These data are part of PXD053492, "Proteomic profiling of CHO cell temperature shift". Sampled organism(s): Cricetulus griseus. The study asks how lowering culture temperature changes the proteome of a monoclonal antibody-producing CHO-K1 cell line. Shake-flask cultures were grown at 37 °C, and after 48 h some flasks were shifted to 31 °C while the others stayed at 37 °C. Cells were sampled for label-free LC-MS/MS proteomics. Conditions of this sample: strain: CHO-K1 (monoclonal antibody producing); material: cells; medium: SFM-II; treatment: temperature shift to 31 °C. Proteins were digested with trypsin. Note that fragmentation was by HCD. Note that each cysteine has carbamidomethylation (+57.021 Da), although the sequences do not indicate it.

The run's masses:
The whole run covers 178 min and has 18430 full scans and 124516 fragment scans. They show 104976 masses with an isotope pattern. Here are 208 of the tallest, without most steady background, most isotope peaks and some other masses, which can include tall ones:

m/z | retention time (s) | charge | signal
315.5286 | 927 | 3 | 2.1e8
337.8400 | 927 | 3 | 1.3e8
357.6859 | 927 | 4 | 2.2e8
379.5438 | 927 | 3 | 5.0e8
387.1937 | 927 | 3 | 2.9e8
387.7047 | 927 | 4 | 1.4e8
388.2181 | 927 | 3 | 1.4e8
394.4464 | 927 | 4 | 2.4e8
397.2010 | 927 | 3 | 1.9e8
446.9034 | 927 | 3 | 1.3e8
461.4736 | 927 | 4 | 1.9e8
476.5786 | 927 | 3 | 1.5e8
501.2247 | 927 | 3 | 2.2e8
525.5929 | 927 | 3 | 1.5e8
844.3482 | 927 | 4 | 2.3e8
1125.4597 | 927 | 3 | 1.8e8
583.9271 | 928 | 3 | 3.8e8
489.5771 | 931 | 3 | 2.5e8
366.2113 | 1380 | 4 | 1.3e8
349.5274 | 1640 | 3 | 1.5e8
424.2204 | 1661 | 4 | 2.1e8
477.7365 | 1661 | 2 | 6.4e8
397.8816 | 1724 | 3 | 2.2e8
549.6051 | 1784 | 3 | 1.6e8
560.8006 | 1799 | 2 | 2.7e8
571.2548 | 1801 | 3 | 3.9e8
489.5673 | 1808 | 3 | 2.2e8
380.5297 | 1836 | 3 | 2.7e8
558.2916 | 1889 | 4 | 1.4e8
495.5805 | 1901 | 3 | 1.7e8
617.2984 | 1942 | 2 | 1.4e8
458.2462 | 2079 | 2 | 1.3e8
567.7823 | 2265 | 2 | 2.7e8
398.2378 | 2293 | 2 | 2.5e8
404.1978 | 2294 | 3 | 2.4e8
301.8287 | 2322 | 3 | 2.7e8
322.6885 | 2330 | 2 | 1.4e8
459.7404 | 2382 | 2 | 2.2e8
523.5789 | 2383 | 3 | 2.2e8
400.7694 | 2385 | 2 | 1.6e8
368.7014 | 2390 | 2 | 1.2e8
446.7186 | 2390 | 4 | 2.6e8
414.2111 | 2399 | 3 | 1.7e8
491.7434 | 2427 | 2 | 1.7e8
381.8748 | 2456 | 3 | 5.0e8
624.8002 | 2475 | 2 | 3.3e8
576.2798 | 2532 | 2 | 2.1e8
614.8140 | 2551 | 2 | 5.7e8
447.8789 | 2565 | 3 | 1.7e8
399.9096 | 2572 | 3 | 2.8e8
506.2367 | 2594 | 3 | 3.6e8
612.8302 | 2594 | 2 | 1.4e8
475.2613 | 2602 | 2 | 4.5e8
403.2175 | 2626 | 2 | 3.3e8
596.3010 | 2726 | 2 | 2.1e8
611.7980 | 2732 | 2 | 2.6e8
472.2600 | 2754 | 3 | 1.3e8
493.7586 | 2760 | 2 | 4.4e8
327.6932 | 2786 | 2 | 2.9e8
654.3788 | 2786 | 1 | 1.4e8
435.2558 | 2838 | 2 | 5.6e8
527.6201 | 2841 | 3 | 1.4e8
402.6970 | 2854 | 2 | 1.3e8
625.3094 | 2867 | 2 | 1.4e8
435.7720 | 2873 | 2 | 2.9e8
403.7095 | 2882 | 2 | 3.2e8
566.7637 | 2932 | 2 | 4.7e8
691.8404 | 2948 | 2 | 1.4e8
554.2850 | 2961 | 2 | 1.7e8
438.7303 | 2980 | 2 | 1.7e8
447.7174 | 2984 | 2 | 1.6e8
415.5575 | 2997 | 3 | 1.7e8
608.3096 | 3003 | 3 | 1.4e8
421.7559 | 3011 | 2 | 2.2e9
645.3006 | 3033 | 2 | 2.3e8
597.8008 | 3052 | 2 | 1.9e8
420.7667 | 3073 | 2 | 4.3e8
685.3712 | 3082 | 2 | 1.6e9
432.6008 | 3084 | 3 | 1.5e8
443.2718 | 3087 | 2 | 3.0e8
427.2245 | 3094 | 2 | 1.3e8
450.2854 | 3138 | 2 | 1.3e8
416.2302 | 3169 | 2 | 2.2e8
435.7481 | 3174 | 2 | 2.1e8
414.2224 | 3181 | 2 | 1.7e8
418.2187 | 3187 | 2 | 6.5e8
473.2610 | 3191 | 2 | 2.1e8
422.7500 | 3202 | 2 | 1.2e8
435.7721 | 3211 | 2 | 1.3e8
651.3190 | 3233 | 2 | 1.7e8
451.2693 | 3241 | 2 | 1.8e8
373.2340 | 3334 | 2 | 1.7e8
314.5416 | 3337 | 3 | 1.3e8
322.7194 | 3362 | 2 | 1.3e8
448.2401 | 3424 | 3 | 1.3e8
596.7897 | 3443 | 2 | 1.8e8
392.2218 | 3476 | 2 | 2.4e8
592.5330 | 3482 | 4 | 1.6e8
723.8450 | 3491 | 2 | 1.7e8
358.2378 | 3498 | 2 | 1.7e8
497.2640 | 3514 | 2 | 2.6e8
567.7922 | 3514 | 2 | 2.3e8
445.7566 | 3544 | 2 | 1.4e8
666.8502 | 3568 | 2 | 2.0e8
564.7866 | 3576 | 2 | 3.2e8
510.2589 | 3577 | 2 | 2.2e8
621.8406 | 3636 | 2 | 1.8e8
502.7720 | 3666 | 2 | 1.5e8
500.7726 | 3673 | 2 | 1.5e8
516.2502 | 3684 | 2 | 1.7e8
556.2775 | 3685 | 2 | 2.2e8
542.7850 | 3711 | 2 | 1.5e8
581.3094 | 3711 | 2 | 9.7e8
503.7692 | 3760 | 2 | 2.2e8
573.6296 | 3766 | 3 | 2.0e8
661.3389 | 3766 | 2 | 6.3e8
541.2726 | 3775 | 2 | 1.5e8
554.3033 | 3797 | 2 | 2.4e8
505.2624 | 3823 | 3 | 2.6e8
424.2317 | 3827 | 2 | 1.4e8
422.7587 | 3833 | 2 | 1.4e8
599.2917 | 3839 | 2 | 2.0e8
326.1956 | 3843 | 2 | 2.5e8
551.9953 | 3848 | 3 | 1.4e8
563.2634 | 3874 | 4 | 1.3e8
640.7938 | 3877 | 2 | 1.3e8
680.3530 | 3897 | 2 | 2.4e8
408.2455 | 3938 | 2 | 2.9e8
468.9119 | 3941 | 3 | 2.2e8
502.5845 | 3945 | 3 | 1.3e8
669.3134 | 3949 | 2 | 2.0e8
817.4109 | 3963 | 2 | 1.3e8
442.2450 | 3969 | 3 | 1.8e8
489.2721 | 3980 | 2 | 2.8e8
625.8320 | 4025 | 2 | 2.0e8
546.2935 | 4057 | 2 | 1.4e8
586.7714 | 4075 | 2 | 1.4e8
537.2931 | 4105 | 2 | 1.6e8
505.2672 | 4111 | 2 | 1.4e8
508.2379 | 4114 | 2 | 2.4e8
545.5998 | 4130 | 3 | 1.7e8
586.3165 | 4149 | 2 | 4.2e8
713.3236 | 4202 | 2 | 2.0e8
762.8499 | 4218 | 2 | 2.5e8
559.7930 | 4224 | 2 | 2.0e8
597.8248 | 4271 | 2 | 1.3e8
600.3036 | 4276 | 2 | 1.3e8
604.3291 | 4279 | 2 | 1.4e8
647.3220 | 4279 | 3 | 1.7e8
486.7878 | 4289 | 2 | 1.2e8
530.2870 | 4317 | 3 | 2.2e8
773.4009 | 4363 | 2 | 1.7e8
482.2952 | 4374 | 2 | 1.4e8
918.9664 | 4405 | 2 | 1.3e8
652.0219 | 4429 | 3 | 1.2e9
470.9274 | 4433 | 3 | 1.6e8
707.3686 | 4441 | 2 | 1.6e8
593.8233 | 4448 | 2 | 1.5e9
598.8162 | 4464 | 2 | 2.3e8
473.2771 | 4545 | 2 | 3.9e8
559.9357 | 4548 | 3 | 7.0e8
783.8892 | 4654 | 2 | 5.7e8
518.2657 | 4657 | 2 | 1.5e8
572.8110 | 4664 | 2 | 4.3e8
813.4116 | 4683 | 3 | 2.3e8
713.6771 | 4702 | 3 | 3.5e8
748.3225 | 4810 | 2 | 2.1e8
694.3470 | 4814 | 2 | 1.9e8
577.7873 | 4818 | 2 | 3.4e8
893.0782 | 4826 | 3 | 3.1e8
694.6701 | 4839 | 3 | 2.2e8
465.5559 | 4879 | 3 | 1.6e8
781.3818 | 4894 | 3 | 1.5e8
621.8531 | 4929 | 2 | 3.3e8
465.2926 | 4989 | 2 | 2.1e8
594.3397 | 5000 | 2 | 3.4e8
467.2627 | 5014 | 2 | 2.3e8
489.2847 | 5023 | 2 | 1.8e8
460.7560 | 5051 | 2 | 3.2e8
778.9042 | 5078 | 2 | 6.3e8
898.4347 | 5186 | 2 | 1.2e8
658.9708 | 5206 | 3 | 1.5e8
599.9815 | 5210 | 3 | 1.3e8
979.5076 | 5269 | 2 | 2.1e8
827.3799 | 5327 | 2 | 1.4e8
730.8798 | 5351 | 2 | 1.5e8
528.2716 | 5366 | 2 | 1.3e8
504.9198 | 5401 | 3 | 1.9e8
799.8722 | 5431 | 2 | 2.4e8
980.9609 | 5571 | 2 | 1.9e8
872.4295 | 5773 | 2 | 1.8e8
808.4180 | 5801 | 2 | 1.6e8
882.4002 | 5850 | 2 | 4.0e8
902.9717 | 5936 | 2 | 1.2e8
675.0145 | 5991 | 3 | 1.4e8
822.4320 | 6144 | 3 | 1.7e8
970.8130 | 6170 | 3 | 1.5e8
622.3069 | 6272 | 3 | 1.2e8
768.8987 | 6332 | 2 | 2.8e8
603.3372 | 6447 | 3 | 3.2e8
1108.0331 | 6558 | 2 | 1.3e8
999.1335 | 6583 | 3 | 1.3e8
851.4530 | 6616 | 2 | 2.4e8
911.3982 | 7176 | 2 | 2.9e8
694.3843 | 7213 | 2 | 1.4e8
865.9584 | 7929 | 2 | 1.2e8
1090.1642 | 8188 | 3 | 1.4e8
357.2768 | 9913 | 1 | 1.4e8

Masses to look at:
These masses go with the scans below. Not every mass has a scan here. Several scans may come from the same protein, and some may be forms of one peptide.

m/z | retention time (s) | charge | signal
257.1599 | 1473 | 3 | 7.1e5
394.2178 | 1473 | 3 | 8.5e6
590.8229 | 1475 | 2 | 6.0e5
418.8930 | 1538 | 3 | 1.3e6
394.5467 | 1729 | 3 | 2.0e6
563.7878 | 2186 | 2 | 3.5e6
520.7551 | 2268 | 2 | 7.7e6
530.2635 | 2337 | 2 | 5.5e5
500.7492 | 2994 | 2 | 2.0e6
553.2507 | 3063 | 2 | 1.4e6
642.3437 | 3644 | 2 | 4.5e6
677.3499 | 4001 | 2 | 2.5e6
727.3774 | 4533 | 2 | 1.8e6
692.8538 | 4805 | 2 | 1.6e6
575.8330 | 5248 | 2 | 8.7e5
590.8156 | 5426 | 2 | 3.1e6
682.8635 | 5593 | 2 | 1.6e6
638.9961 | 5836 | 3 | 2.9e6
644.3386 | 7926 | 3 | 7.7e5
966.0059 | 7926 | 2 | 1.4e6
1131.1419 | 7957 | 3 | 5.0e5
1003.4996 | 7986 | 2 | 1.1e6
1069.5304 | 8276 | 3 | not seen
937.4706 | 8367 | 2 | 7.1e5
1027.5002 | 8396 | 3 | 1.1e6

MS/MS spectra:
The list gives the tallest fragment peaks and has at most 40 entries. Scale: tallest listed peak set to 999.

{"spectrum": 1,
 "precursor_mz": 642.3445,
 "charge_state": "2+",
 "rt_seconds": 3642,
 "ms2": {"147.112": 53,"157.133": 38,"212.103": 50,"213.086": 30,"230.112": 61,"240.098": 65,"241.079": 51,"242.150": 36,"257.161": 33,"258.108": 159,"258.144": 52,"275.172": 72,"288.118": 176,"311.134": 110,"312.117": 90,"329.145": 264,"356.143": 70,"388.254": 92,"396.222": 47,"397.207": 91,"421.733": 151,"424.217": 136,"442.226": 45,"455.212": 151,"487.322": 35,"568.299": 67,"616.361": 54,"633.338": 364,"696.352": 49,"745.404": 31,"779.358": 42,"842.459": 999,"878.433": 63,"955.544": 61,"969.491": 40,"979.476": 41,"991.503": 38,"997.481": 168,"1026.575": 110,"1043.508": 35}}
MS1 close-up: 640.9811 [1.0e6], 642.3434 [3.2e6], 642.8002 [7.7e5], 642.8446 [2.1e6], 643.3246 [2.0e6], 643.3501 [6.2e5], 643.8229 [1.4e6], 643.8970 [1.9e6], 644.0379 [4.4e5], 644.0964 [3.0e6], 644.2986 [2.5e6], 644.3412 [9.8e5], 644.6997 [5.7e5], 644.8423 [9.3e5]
Annotated peaks: 147.112 (y_1) | 275.172 (y_2) | 388.254 (y_3) | 487.322 (y_4) | 616.361 (y_5) | 745.404 (y_6) | 842.459 (y_7) | 421.733 (y_7++) | 955.544 (y_8) | 1026.575 (y_9) | 258.108 (b_2) | 329.145 (b_3) | 442.226 (b_4) | 257.161 (y_2-H2O) | 258.144 (y_2-NH3) | 240.098 (b_2-H2O) | 241.079 (b_2-NH3) | 311.134 (b_3-H2O) | 312.117 (b_3-NH3) | 424.217 (b_4-H2O) | 779.358 (b_7-H2O) | 991.503 (b_9-H2O) | 230.112 (a_2) | 633.338 (prec-H2O++) | 242.150 (int IQ) | 356.143 (int PEE) | 455.212 (int PEEV) | 568.299 (int PEEVI) | 696.352 (int PEEVIQ)
Ranking:
  QEAIPEEVIQK - 99%

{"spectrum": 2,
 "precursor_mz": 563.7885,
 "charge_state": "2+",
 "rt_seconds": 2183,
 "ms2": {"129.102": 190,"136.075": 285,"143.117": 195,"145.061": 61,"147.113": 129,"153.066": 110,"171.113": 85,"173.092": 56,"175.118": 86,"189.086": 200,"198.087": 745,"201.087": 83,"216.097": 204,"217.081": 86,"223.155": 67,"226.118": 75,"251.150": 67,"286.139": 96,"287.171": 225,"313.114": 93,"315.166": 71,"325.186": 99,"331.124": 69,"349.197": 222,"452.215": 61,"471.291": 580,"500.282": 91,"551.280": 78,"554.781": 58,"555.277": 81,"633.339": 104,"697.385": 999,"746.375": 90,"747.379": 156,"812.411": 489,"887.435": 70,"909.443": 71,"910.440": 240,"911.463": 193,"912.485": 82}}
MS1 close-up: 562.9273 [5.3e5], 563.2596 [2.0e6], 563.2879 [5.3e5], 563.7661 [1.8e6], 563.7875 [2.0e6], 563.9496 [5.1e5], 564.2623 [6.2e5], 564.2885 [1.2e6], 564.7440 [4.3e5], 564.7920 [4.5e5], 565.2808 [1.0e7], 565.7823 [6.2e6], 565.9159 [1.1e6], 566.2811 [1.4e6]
Annotated peaks: 147.113 (y_1) | 471.291 (y_4) | 697.385 (y_6) | 349.197 (y_6++) | 812.411 (y_7) | 145.061 (b_2) | 216.097 (b_3) | 315.166 (b_4) | 129.102 (y_1-H2O) | 198.087 (b_3-H2O) | 287.171 (a_4) | 554.781 (prec-H2O++) | 555.277 (prec-NH3++) | 143.117 (int AV-CO) | 171.113 (int AV) | 226.118 (int PQ) | 286.139 (int AVD) | 325.186 (int PQV) | 452.215 (int PEPQ) | 551.280 (int PEPQV)
Ranking:
  GSAVDPEPQVK - 99%

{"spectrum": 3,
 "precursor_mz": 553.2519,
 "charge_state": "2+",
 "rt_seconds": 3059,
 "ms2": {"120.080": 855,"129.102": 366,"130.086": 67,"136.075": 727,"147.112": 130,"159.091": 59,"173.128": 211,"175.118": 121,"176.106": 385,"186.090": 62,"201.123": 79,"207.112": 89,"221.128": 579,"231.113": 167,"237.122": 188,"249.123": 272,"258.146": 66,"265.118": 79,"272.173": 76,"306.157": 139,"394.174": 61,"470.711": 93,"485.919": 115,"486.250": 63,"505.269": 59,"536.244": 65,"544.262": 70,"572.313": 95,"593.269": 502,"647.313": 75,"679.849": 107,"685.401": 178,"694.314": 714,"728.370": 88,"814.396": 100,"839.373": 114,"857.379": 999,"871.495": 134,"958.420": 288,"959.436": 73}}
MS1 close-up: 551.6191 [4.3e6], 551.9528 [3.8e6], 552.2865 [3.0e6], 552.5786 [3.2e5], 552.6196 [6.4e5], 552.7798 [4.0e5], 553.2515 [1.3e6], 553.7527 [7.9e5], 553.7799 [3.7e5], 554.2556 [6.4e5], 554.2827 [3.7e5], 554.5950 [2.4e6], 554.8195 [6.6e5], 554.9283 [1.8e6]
Annotated peaks: 175.118 (y_1) | 306.157 (y_2) | 536.244 (y_4) | 593.269 (y_5) | 694.314 (y_6) | 857.379 (y_7) | 958.420 (y_8) | 249.123 (b_2) | 839.373 (y_7-H2O) | 470.711 (y_8-H2O++) | 231.113 (b_2-H2O) | 394.174 (b_3-H2O) | 221.128 (a_2) | 237.122 (int TY-CO) | 265.118 (int TY) | 120.080 (imm(F)) | 136.075 (imm(Y))
Ranking:
  FTYTGTEMR - 99%

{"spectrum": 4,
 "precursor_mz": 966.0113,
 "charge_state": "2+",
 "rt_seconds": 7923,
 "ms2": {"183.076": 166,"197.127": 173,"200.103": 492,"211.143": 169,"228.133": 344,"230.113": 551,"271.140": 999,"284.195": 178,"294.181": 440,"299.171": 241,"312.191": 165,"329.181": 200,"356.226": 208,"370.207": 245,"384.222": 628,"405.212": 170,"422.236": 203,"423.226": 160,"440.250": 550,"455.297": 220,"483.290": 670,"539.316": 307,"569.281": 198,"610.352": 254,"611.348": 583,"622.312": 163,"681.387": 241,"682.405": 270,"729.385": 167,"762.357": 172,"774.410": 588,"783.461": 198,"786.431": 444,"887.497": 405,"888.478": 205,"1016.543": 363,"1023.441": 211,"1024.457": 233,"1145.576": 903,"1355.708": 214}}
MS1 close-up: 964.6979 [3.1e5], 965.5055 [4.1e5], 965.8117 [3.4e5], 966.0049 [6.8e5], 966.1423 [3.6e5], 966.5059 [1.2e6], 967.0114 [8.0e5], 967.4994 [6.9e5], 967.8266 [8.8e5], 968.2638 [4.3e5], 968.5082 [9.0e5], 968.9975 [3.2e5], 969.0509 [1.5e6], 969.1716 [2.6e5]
Annotated peaks: 786.431 (y_8) | 200.103 (b_2) | 271.140 (b_3) | 384.222 (b_4) | 483.290 (b_5) | 611.348 (b_6) | 774.410 (b_7) | 887.497 (b_8) | 1016.543 (b_9) | 1145.576 (b_10) | 1355.708 (b_12) | 230.113 (y_3-H2O) | 329.181 (y_4-H2O) | 183.076 (b_2-NH3) | 356.226 (a_4) | 455.297 (a_5) | 211.143 (int PL) | 228.133 (int VQ) | 284.195 (int ALV) | 294.181 (int PLT-H2O) | 299.171 (int QVA) | 312.191 (int PLT) | 370.207 (int QVAA) | 405.212 (int QYL) | 440.250 (int PLTQ) | 539.316 (int PLTQV) | 610.352 (int PLTQVA)
Ranking:
  AQALVQYLEEPLTQVAAS - 99%

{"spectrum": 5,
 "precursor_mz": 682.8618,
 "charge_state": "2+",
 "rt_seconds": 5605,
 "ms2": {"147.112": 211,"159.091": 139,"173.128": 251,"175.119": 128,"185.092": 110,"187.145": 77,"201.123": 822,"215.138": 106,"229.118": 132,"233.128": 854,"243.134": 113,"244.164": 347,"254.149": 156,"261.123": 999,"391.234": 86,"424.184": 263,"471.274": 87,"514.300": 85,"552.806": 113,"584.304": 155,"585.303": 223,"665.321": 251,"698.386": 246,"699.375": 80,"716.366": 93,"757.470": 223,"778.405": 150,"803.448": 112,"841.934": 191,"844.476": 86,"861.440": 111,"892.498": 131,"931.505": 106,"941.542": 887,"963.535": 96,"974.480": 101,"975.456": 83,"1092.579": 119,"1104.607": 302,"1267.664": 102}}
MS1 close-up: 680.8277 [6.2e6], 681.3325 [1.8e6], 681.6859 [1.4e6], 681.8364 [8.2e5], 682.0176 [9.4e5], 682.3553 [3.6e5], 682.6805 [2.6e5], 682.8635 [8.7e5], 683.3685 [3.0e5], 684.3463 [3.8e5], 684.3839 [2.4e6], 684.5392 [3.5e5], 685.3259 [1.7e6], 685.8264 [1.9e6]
Annotated peaks: 147.112 (y_1) | 244.164 (y_2) | 391.234 (y_3) | 844.476 (y_8) | 941.542 (y_9) | 471.274 (y_9++) | 1104.607 (y_10) | 552.806 (y_10++) | 1267.664 (y_11) | 261.123 (b_2) | 424.184 (b_3) | 974.480 (b_9) | 233.128 (a_2) | 185.092 (int PS) | 254.149 (int PGV) | 514.300 (int PGVLF)
Ranking:
  PYYPSPGVLFPK - 99%

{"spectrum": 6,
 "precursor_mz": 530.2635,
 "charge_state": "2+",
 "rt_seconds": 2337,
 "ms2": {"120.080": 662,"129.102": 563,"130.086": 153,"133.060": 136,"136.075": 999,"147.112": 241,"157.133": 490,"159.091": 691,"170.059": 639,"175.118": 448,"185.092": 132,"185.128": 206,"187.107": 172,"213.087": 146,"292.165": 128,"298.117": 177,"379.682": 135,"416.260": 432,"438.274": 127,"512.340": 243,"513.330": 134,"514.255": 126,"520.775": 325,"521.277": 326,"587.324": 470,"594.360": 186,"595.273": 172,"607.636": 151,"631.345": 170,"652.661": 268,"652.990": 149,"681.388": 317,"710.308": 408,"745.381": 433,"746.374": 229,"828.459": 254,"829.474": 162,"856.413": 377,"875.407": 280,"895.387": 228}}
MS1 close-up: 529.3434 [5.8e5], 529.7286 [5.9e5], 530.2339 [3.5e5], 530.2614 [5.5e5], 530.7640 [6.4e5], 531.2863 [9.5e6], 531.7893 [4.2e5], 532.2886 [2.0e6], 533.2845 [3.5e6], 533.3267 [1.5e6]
Annotated peaks: 147.112 (y_1) | 631.345 (y_6) | 745.381 (y_7) | 129.102 (y_1-H2O) | 130.086 (y_1-NH3) | 187.107 (y_2-NH3) | 856.413 (y_8-NH3) | 298.117 (b_2-NH3) | 159.091 (imm(W))
Ranking:
  WQNAELNGK - 90%

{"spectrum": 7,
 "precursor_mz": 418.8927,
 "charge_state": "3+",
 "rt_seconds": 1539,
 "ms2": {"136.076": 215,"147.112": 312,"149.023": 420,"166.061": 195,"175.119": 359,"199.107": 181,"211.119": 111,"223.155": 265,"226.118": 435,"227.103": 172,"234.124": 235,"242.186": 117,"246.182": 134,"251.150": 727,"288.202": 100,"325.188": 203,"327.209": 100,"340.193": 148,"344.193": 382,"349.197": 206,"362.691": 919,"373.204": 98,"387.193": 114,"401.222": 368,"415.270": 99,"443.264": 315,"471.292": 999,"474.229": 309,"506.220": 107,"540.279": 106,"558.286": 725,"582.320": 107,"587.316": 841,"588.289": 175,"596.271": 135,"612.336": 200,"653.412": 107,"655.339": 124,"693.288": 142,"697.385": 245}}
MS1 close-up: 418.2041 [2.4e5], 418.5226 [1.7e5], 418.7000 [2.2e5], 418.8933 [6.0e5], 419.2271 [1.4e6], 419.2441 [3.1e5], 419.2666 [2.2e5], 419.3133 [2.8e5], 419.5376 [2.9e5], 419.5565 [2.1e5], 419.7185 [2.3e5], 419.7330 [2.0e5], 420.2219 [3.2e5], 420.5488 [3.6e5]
Compared with scan 2, the neutral mass is about 128.09 Da heavier. Recurring here: scan 2's y_1, y_4, y_6 and y_6++. Moved by the same mass: that scan's b_3 to 344.193 (b_4 here), b_4 to 443.264 (b_5 here).
Annotated peaks: 147.112 (y_1) | 246.182 (y_2) | 471.292 (y_4) | 697.385 (y_6) | 349.197 (y_6++) | 344.193 (b_4) | 443.264 (b_5) | 558.286 (b_6) | 655.339 (b_7) | 582.320 (y_5-H2O) | 340.193 (y_6-H2O++) | 540.279 (b_6-H2O) | 325.188 (int PQV)
Ranking:
  KGSAVDPEPQVK - 99%

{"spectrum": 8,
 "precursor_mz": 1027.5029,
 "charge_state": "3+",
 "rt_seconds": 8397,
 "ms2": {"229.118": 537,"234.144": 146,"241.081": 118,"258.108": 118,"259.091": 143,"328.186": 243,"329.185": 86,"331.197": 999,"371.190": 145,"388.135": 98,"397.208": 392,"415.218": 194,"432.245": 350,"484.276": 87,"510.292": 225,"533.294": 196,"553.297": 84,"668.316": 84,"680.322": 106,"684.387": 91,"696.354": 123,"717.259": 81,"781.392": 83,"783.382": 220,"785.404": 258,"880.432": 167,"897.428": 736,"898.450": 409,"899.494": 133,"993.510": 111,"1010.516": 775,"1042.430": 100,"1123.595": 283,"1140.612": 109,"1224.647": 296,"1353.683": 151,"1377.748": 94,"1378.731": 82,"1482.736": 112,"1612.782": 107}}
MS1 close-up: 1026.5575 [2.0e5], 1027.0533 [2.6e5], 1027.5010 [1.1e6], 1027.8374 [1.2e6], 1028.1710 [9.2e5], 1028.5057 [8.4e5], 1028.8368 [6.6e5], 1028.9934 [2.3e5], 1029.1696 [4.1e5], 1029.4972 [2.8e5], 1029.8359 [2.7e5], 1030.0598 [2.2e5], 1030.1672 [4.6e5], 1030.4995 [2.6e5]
Annotated peaks: 234.144 (y_2) | 331.197 (y_3) | 432.245 (y_4) | 533.294 (y_5) | 696.354 (y_6) | 783.382 (y_7) | 897.428 (y_8) | 1010.516 (y_9) | 1123.595 (y_10) | 1224.647 (y_11) | 1353.683 (y_12) | 1482.736 (y_13) | 229.118 (b_2) | 328.186 (b_3) | 415.218 (b_4) | 785.404 (b_7) | 1140.612 (b_10) | 553.297 (y_10-H2O++) | 397.208 (b_4-H2O) | 510.292 (b_5-H2O) | 241.081 (int EE-H2O) | 258.108 (int QE) | 259.091 (int EE) | 371.190 (int IQE) | 388.135 (int EEE) | 484.276 (int IQEL)
Ranking:
  DIVSIQELIEAEEEEETLLNSYTTPSK - 99%

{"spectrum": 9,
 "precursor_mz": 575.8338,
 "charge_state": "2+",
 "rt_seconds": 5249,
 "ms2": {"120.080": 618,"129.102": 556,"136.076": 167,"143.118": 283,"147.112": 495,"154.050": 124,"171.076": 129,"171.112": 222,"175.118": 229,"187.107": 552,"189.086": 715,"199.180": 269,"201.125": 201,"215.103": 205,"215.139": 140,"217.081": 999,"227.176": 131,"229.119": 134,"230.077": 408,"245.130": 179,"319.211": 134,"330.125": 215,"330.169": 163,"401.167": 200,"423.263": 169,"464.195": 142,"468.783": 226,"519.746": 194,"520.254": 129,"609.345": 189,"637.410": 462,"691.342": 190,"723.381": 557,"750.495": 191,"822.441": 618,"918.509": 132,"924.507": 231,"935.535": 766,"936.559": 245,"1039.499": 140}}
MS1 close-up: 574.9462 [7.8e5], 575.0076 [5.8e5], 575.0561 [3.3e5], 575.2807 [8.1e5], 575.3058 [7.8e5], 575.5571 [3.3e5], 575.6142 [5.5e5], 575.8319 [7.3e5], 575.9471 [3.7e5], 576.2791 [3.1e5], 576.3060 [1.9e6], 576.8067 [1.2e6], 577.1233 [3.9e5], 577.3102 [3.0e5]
Annotated peaks: 175.118 (y_1) | 637.410 (y_5) | 319.211 (y_5++) | 750.495 (y_6) | 936.559 (y_8) | 468.783 (y_8++) | 215.103 (b_2) | 330.125 (b_3) | 401.167 (b_4) | 187.107 (a_2)
Ranking:
  DVDALHLVLR - 90%

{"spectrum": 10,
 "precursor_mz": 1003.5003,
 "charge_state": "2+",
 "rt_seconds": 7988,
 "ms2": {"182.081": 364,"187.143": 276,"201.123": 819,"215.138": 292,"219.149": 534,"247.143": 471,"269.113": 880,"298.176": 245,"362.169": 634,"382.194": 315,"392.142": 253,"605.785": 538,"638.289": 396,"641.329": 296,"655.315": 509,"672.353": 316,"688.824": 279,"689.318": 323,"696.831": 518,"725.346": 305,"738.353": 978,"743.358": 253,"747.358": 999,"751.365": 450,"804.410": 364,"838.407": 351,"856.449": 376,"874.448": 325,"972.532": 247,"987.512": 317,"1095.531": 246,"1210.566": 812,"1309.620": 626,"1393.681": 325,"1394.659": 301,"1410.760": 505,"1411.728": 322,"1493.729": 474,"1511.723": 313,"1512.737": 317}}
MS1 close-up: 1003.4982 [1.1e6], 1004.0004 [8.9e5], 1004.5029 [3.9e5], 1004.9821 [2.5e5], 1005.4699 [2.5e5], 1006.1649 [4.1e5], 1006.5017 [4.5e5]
Annotated peaks: 182.081 (y_1) | 269.113 (y_2) | 382.194 (y_3) | 247.143 (b_2) | 362.169 (b_3) | 638.289 (b_5) | 751.365 (b_6) | 838.407 (b_7) | 1095.531 (b_9) | 1210.566 (b_10) | 605.785 (b_10++) | 1309.620 (b_11) | 655.315 (b_11++) | 1511.723 (b_13) | 696.831 (b_12-H2O++) | 1493.729 (b_13-H2O) | 747.358 (b_13-H2O++) | 219.149 (a_2) | 187.143 (int TL-CO) | 201.123 (int LS) | 215.138 (int TL) | 392.142 (int DFE) | 1512.737 (b_13 isotope)
Ranking:
  VFDFELSKEDVTTLLSY - 99%

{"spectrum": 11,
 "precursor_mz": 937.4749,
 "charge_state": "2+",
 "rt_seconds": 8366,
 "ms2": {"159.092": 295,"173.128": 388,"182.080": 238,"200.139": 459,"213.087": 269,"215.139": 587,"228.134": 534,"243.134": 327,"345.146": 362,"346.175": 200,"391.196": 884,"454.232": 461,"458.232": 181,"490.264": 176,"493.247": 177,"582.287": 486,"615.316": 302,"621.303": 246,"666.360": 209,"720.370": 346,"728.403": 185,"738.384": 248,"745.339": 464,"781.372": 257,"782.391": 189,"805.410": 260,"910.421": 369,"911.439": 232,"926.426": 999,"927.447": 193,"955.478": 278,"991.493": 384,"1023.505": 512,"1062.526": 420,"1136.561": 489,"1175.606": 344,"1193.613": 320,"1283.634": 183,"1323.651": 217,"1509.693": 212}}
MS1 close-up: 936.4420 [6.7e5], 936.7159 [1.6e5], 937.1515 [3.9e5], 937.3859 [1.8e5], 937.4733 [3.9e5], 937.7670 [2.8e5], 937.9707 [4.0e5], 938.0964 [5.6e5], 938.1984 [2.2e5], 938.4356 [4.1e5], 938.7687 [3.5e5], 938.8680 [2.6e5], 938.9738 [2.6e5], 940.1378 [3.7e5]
Annotated peaks: 182.080 (y_1) | 345.146 (y_2) | 926.426 (y_7) | 1136.561 (y_9) | 1283.634 (y_10) | 228.134 (b_2) | 391.196 (b_3) | 490.264 (b_4) | 738.384 (b_6) | 720.370 (b_6-H2O) | 200.139 (a_2) | 346.175 (int TFP) | 454.232 (int PDLQ) | 582.287 (int PDLQQ)
Ranking:
  NLYVTFPIPDLQQYY - 99%

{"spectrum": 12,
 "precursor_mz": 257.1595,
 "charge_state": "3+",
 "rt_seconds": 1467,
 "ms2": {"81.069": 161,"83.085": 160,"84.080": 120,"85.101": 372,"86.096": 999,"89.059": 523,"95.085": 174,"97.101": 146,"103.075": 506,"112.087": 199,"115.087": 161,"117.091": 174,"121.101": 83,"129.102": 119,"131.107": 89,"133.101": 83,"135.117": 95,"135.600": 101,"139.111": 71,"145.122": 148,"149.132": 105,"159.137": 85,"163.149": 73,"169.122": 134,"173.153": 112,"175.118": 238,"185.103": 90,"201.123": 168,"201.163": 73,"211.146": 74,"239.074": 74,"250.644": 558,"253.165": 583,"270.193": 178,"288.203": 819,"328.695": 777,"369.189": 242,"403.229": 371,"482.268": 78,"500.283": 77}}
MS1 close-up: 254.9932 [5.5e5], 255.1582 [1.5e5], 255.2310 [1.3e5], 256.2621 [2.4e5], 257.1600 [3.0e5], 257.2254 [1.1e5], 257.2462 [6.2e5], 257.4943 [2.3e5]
Annotated peaks: none
Ranking: unknown

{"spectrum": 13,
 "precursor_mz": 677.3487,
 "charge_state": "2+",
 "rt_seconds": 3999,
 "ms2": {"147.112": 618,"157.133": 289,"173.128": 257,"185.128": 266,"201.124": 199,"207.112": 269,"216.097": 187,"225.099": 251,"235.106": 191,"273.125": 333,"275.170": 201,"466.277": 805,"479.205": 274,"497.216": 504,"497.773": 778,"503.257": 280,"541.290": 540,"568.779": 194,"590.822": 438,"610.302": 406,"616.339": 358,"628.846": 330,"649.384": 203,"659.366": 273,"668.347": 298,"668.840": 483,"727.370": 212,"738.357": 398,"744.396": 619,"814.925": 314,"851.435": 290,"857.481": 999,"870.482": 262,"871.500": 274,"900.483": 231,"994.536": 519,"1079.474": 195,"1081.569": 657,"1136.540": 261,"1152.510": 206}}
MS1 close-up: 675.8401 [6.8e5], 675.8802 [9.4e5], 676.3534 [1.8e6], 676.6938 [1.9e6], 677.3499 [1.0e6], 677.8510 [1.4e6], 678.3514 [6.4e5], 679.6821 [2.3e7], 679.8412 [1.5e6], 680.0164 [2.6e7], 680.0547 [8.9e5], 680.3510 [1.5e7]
Annotated peaks: 147.112 (y_1) | 275.170 (y_3) | 503.257 (y_5) | 616.339 (y_6) | 744.396 (y_7) | 857.481 (y_8) | 994.536 (y_9) | 497.773 (y_9++) | 1081.569 (y_10) | 541.290 (y_10++) | 590.822 (y_11++) | 273.125 (b_2) | 497.216 (b_4) | 610.302 (b_5) | 738.357 (b_6) | 851.435 (b_7) | 1136.540 (b_10) | 568.779 (b_10++) | 201.124 (y_2-NH3) | 727.370 (y_7-NH3) | 479.205 (b_4-H2O) | 668.347 (prec-H2O++) | 668.840 (prec-NH3++) | 225.099 (int SH)
Ranking:
  [Acetyl]-MVSHLQLNNGAK - 99%

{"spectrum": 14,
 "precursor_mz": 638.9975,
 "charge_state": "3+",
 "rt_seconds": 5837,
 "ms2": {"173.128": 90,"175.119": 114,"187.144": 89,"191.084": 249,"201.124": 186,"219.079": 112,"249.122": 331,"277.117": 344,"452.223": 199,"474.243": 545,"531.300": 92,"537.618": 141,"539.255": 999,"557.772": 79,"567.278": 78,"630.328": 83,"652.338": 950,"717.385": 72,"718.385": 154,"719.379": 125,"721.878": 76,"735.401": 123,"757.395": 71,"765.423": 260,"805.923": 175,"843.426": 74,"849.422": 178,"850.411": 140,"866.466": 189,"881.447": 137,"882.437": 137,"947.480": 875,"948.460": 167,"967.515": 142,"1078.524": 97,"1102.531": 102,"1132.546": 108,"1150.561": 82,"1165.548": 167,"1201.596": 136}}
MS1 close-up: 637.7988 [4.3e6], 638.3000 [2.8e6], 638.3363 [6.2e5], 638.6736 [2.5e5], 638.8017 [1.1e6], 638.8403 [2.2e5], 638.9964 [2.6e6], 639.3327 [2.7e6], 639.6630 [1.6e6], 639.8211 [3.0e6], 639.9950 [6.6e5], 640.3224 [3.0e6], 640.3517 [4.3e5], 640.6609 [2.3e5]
Annotated peaks: 175.119 (y_1) | 452.223 (y_3) | 539.255 (y_4) | 652.338 (y_5) | 765.423 (y_6) | 866.466 (y_7) | 967.515 (y_8) | 277.117 (b_2) | 948.460 (b_8) | 1150.561 (b_10) | 1132.546 (b_10-H2O) | 249.122 (a_2) | 173.128 (int LS-CO) | 201.124 (int LS)
Ranking:
  FELSKEDVTTLLSYNR - 99%

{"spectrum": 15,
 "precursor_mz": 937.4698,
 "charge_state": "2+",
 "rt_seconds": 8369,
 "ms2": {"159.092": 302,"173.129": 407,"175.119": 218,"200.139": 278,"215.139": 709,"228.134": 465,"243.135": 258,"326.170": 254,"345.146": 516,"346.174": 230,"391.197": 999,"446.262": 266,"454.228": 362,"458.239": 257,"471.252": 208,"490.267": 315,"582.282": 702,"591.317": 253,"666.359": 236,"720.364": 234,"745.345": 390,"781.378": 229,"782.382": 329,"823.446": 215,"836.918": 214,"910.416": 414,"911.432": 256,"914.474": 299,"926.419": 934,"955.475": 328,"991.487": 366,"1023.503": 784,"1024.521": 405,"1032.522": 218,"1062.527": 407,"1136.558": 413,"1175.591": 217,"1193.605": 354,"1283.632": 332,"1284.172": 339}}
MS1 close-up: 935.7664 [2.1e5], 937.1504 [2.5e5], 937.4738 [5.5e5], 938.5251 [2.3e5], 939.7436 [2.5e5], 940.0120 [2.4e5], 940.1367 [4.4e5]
The same precursor as scan 11 and at about the same time. Shared peaks include scan 11's b_2, b_3, b_4, y_2, y_7, y_9 and y_10.
Annotated peaks: 345.146 (y_2) | 926.419 (y_7) | 1136.558 (y_9) | 1283.632 (y_10) | 228.134 (b_2) | 391.197 (b_3) | 490.267 (b_4) | 591.317 (b_5) | 720.364 (b_6-H2O) | 200.139 (a_2) | 326.170 (int IPD) | 346.174 (int TFP) | 454.228 (int PDLQ)
Ranking:
  NLYVTFPIPDLQQYY - 99%

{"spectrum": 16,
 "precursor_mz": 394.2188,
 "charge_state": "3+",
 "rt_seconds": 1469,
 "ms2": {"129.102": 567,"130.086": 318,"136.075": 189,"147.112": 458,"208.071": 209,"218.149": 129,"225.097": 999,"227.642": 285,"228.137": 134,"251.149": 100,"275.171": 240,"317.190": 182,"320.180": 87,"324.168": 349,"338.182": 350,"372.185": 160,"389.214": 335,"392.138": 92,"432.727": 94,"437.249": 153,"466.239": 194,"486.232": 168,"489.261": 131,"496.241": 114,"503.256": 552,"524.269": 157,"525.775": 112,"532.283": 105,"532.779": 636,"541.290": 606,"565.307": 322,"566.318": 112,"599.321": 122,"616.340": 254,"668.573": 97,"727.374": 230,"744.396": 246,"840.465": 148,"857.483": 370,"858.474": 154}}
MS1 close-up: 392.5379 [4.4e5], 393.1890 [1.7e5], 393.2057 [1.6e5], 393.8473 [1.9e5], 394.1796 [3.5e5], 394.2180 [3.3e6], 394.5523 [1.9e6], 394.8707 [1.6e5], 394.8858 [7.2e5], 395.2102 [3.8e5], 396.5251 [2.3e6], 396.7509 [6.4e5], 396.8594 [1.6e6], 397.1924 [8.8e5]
Against scan 13, the neutral mass is about 173.05 Da lighter. Recurring here: scan 13's y_1, y_3, y_5, y_6, y_7, y_8 and y_10++. Shifted by that mass: that scan's b_4 to 324.168 (b_3 here), b_5 to 437.249 (b_4 here), b_6 to 565.307 (b_5 here).
Annotated peaks: 147.112 (y_1) | 218.149 (y_2) | 275.171 (y_3) | 389.214 (y_4) | 503.256 (y_5) | 616.340 (y_6) | 744.396 (y_7) | 857.483 (y_8) | 541.290 (y_10++) | 324.168 (b_3) | 437.249 (b_4) | 565.307 (b_5) | 129.102 (y_1-H2O) | 130.086 (y_1-NH3) | 372.185 (y_4-NH3) | 486.232 (y_5-NH3) | 727.374 (y_7-NH3) | 489.261 (y_9-NH3++) | 532.283 (y_10-H2O++) | 532.779 (y_10-NH3++) | 225.097 (int SH) | 251.149 (int HL) | 338.182 (int SHL) | 466.239 (int SHLQ)
Ranking:
  VSHLQLNNGAK - 99%

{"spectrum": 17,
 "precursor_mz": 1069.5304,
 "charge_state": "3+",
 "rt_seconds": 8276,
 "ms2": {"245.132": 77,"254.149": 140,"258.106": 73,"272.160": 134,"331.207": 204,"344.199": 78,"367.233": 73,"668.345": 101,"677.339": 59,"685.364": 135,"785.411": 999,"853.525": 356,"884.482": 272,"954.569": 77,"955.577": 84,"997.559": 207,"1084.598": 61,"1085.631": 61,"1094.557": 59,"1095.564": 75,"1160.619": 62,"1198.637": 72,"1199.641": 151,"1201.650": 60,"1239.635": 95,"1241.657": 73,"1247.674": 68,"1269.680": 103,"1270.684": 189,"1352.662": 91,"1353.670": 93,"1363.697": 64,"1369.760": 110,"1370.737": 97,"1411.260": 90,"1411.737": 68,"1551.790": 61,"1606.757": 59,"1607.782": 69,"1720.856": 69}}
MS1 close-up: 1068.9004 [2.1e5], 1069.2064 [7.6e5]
Annotated peaks: 331.207 (y_3) | 785.411 (y_7) | 884.482 (y_8) | 997.559 (y_9) | 1160.619 (y_10) | 1247.674 (y_11) | 1606.757 (y_14) | 245.132 (b_2) | 344.199 (b_3) | 685.364 (b_7) | 1239.635 (b_12) | 1095.564 (y_19-NH3++) | 668.345 (b_7-NH3) | 1094.557 (b_11-NH3)
Ranking:
  LMVVGNAPESIQFVLDEDSYLVPELDGVR isolated at M+2 - 75%
  LMVVGNAPESIQ[Deamidated]FVLDEDSYLVPELDGVR isolated at M+1 - 10%
Deamidation and a 13C precursor both add about 1 Da.

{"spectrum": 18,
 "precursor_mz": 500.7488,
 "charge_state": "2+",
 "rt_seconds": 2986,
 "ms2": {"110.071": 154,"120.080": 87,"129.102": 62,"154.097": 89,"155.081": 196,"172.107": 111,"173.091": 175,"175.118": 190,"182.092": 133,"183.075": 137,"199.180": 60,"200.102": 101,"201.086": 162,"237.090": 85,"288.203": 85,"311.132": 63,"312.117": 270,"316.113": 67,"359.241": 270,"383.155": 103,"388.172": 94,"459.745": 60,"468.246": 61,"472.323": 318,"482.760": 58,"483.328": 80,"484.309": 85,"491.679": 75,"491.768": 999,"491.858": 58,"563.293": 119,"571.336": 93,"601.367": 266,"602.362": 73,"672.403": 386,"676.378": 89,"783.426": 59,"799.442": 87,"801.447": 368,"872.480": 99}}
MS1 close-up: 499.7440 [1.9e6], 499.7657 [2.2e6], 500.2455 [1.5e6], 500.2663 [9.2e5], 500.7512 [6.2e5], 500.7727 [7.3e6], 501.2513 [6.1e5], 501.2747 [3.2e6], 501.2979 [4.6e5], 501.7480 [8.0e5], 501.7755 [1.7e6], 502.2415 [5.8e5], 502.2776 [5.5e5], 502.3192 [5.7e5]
Annotated peaks: none
Ranking: none found
Seems to contain ions of: QAEAELALR (2+, m/z 500.77): 175.118 (y_1) | 200.102 (b_2) | 288.203 (y_2) | 359.241 (y_3) | 472.323 (y_4) | 601.367 (y_5) | 672.403 (y_6) | 801.447 (y_7) | 872.480 (y_8)

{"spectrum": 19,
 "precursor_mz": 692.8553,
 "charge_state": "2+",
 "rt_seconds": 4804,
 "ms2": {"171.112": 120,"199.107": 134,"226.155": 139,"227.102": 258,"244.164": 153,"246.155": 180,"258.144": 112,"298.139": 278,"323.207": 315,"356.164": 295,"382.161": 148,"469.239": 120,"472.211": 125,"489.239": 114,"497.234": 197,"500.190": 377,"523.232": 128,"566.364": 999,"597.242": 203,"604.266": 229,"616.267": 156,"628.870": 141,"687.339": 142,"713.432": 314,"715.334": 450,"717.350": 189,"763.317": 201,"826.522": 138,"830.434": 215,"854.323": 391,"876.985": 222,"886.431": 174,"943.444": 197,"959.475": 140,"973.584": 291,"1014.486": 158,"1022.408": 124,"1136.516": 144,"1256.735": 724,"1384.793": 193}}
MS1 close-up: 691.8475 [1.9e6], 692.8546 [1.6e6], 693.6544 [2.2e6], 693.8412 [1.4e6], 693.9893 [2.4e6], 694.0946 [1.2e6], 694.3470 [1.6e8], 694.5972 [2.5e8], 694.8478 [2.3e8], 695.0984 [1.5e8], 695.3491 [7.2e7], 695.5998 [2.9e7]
Annotated peaks: 886.431 (y_8) | 1014.486 (y_9) | 171.112 (b_2) | 258.144 (b_3)
Ranking:
  VASLQTAADAFYK - 90%

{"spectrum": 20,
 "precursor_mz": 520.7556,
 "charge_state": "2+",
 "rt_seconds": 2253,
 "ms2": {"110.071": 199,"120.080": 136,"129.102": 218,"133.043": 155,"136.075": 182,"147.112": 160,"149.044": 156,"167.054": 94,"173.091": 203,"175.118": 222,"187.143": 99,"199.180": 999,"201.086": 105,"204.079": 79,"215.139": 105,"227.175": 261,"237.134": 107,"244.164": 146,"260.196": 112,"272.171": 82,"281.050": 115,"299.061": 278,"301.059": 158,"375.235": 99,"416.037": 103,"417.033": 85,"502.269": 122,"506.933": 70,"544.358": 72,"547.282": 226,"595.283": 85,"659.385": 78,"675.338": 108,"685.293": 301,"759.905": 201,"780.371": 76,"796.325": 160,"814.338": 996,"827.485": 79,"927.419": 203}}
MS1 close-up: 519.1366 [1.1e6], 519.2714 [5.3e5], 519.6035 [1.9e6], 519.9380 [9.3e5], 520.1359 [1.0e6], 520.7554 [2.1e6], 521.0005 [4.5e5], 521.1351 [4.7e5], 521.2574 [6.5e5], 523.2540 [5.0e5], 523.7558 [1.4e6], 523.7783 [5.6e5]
Annotated peaks: 147.112 (y_1) | 685.293 (y_5) | 814.338 (y_6) | 927.419 (y_7) | 227.175 (b_2) | 129.102 (y_1-H2O) | 796.325 (y_6-H2O) | 199.180 (a_2) | 133.043 (imm(C(cam))) | 136.075 (imm(Y))
Ranking:
  LIEYCQSK - 99%

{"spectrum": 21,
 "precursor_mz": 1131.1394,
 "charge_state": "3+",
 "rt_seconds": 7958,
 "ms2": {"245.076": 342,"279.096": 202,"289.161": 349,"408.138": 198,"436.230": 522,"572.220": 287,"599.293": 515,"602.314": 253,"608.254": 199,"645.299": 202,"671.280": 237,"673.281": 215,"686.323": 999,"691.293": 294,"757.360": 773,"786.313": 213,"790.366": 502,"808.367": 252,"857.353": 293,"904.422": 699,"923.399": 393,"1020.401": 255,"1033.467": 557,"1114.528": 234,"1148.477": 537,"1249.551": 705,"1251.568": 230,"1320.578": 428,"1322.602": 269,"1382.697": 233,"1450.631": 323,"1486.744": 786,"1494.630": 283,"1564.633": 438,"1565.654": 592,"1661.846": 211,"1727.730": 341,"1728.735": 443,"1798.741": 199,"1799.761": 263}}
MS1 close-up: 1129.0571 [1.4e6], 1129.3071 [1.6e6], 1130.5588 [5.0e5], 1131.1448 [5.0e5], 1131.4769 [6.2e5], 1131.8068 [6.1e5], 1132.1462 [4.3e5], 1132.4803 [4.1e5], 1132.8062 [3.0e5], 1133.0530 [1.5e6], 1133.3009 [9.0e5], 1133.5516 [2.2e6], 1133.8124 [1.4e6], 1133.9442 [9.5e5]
Annotated peaks: 289.161 (y_2) | 436.230 (y_3) | 599.293 (y_4) | 686.323 (y_5) | 757.360 (y_6) | 904.422 (y_7) | 1033.467 (y_8) | 1249.551 (y_10) | 1320.578 (y_11) | 1564.633 (y_13) | 1727.730 (y_14) | 1798.741 (y_15) | 608.254 (b_5) | 808.367 (b_7) | 923.399 (b_8) | 1494.630 (b_13) | 691.293 (b_6-H2O) | 790.366 (b_7-H2O) | 245.076 (int DE) | 279.096 (int YD) | 408.138 (int YDE) | 572.220 (int PTDEE) | 1728.735 (y_14 isotope)
Ranking:
  VYDETTVDPTDEEVAYDEATDEFASYFNR - 99%

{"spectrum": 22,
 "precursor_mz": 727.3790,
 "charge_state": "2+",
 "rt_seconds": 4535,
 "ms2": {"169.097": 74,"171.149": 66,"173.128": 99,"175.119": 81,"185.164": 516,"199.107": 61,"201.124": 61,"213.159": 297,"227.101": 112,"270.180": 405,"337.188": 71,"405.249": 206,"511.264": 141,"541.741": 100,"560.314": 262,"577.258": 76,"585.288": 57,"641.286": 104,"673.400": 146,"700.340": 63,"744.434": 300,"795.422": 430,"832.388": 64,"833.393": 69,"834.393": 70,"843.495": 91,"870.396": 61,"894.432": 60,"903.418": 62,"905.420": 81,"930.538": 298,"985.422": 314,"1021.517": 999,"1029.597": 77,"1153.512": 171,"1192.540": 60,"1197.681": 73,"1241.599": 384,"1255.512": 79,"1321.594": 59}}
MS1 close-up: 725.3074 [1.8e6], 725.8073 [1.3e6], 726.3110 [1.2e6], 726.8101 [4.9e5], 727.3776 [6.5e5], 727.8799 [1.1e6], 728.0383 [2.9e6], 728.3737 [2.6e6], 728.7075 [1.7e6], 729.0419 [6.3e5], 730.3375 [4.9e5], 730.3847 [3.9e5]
Annotated peaks: 585.288 (y_5) | 795.422 (y_7) | 1021.517 (y_9) | 511.264 (y_9++) | 1241.599 (y_11) | 213.159 (b_2) | 270.180 (b_3) | 185.164 (a_2) | 199.107 (int PE-CO) | 227.101 (int PE)
Ranking:
  VIGYPEPLTSSYK - 90%

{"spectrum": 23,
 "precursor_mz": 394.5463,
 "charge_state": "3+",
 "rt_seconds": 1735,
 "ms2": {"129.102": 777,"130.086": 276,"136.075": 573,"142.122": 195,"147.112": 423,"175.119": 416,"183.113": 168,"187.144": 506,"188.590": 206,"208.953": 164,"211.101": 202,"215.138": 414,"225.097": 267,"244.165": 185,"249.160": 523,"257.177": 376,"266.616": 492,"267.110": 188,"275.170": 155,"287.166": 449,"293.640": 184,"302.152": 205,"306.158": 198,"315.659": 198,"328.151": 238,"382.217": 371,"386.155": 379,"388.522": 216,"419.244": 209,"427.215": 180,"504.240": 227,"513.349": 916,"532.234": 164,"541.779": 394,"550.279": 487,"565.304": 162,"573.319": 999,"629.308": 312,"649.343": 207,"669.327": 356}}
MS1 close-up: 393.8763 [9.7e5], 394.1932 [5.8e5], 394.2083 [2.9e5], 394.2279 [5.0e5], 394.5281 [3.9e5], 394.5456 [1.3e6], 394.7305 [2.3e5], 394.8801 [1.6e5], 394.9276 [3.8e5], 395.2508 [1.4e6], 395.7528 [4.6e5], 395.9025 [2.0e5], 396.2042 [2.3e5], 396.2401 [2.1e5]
Relative to scan 16, this peptide measures about 0.98 Da heavier. Shared peaks include that scan's b_5, y_1 and y_3. Moved by the same mass, divided by the ion's charge: scan 16's y_5 to 504.240, y_10++ to 541.779.
Annotated peaks: 147.112 (y_1) | 275.170 (y_3) | 504.240 (y_5) | 541.779 (y_10++) | 565.304 (b_5) | 129.102 (y_1-H2O) | 130.086 (y_1-NH3) | 306.158 (b_3-H2O)
Ranking:
  VSHLQLNN[Deamidated]GAK - 95%
  VSHLQLN[Deamidated]NGAK - 5%
Positional isomers that this scan does not fully resolve.

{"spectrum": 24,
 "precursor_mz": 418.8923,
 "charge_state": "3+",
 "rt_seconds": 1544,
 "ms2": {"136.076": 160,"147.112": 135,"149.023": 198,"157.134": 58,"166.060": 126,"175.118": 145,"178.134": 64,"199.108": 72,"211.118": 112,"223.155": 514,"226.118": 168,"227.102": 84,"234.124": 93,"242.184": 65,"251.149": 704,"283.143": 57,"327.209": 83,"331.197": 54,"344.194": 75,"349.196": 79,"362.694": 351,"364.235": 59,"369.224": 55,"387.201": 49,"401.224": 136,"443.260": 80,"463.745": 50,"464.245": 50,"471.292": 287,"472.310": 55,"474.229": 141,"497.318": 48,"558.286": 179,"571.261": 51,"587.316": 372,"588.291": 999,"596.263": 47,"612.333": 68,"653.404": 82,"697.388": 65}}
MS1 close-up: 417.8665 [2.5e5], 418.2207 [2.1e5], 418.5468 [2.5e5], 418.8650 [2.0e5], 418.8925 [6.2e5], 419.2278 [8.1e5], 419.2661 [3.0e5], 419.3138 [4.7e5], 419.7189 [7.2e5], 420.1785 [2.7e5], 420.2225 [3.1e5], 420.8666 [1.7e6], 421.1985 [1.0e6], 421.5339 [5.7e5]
The same precursor as scan 7 and at about the same time. The peaks in common include scan 7's b_4, b_5, b_6, y_1, y_4, y_6 and y_6++.
Annotated peaks: 147.112 (y_1) | 471.292 (y_4) | 697.388 (y_6) | 349.196 (y_6++) | 344.194 (b_4) | 443.260 (b_5) | 558.286 (b_6)
Ranking:
  KGSAVDPEPQVK - 90%
Probably co-isolated: LHISPDR (2+, m/z 419.23): 175.118 (y_1) | 251.149 (b_2) | 364.235 (b_3) | 387.201 (y_3) | 474.229 (y_4) | 587.316 (y_5)

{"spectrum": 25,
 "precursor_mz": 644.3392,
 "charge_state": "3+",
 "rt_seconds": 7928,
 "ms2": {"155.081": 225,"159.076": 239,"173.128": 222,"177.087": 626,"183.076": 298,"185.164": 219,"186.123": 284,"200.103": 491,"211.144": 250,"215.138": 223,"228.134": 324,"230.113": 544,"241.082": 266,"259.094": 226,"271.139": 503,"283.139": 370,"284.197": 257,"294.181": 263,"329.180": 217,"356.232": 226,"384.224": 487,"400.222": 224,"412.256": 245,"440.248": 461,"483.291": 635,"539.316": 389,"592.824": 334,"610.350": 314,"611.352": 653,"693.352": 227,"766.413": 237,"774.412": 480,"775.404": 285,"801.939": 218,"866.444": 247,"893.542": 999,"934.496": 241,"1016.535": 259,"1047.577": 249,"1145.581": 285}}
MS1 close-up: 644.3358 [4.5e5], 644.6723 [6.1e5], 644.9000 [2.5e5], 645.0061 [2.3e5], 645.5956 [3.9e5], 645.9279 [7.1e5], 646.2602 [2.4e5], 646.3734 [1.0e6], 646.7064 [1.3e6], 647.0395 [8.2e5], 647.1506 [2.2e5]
The same neutral mass as scan 4, at another charge and at about the same time. Recurring here: that scan's b_2, b_3, b_4, b_5, b_6, b_7, b_9 and b_10.
Annotated peaks: 177.087 (y_2) | 200.103 (b_2) | 271.139 (b_3) | 384.224 (b_4) | 483.291 (b_5) | 611.352 (b_6) | 774.412 (b_7) | 1016.535 (b_9) | 1145.581 (b_10) | 159.076 (y_2-H2O) | 230.113 (y_3-H2O) | 329.180 (y_4-H2O) | 183.076 (b_2-NH3) | 211.144 (int PL) | 215.138 (int LT) | 228.134 (int VQ) | 241.082 (int EE-H2O) | 259.094 (int EE) | 284.197 (int ALV) | 412.256 (int QALV) | 440.248 (int PLTQ) | 539.316 (int PLTQV) | 610.350 (int PLTQVA)
Ranking:
  AQALVQYLEEPLTQVAAS - 99%

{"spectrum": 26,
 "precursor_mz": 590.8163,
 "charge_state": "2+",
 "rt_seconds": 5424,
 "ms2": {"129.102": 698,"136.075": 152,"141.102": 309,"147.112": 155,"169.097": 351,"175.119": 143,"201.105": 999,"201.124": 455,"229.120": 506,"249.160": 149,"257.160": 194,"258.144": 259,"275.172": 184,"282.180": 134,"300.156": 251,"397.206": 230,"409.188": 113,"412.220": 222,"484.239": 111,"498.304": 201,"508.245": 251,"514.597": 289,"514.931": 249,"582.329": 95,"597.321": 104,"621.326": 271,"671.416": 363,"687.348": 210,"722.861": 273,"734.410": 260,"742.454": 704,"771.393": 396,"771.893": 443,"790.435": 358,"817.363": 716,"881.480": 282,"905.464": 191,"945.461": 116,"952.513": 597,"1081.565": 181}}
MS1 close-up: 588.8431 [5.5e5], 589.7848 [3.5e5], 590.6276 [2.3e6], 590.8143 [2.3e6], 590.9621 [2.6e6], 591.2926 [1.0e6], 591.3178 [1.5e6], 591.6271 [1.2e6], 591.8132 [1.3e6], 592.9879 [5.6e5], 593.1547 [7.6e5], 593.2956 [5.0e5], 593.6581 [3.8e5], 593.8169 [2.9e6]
Annotated peaks: 147.112 (y_1) | 508.245 (y_4) | 621.326 (y_5) | 734.410 (y_6) | 881.480 (y_7) | 952.513 (y_8) | 1081.565 (y_9) | 229.120 (b_2) | 300.156 (b_3) | 905.464 (b_8) | 129.102 (y_1-H2O) | 258.144 (y_2-H2O) | 201.124 (a_2)
Ranking:
  VEAFLLTMEK - 99%

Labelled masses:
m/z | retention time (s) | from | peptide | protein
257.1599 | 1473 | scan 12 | unknown | -
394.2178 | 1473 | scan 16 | VSHLQLNNGAK | Akr1b1
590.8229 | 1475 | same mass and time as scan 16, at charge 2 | VSHLQLNNGAK | Akr1b1
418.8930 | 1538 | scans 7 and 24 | KGSAVDPEPQVK | Hp1bp3
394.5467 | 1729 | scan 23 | VSHLQLNN[Deamidated]GAK (site uncertain) | Akr1b1
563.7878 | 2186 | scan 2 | GSAVDPEPQVK | Hp1bp3
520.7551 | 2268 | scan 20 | LIEYCQSK | Akr1b1
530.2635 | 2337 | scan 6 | WQNAELNGK | Ide
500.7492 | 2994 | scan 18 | unknown | -
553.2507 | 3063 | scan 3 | FTYTGTEMR | Brcc3
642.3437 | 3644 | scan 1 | QEAIPEEVIQK | Ide
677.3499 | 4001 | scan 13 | [Acetyl]-MVSHLQLNNGAK | Akr1b1
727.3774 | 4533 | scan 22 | VIGYPEPLTSSYK | Pola2
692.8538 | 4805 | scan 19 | VASLQTAADAFYK | Vps16
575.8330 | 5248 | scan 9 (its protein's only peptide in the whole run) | DVDALHLVLR | Neu3 (rests on one peptide)
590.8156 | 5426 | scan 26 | VEAFLLTMEK | Ide
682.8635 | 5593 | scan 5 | PYYPSPGVLFPK | Hp1bp3
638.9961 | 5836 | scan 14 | FELSKEDVTTLLSYNR | Akr1b1
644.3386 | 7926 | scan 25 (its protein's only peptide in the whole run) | AQALVQYLEEPLTQVAAS | Lamtor2 (rests on one peptide)
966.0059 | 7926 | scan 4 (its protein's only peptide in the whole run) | AQALVQYLEEPLTQVAAS | Lamtor2 (rests on one peptide)
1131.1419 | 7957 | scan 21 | VYDETTVDPTDEEVAYDEATDEFASYFNR | Ribosome production factor 1 (G3HMI6)
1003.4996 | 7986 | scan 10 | VFDFELSKEDVTTLLSY | Akr1b1
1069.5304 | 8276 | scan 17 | LMVVGNAPESIQFVLDEDSYLVPELDGVR isolated at M+2 (uncertain) | Vps16
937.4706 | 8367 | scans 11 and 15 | NLYVTFPIPDLQQYY | Ide
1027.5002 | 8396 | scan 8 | DIVSIQELIEAEEEEETLLNSYTTPSK | Pola2

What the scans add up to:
- Scans 1, 6, 11, 15 and 26: 4 peptides of Insulin-degrading enzyme (Ide, A0A9J7JGJ6). These scans cover residues 313-327, 503-522 and 864-873 of its 1020 residues.
- Scans 2, 5, 7 and 24: 3 peptides of Heterochromatin protein 1-binding protein 3 (Hp1bp3, G3I486). These scans cover residues 246-257 and 413-424 of its 561 residues.
- Scans 8 and 22: 2 peptides of DNA polymerase alpha subunit B (Pola2, G3IIW2). These scans cover residues 92-118 and 195-207 of its 600 residues.
- Scans 10, 13, 14, 16, 20 and 23: 5 peptides of aldose reductase (Akr1b1, G3HH30). These scans cover residues 1-12, 196-203 and 276-294 of its 316 residues.
- Scans 17 and 19: 2 peptides of Vacuolar protein sorting-associated protein 16 homolog (Vps16, G3H445). These scans cover residues 289-317 and 648-660 of its 839 residues.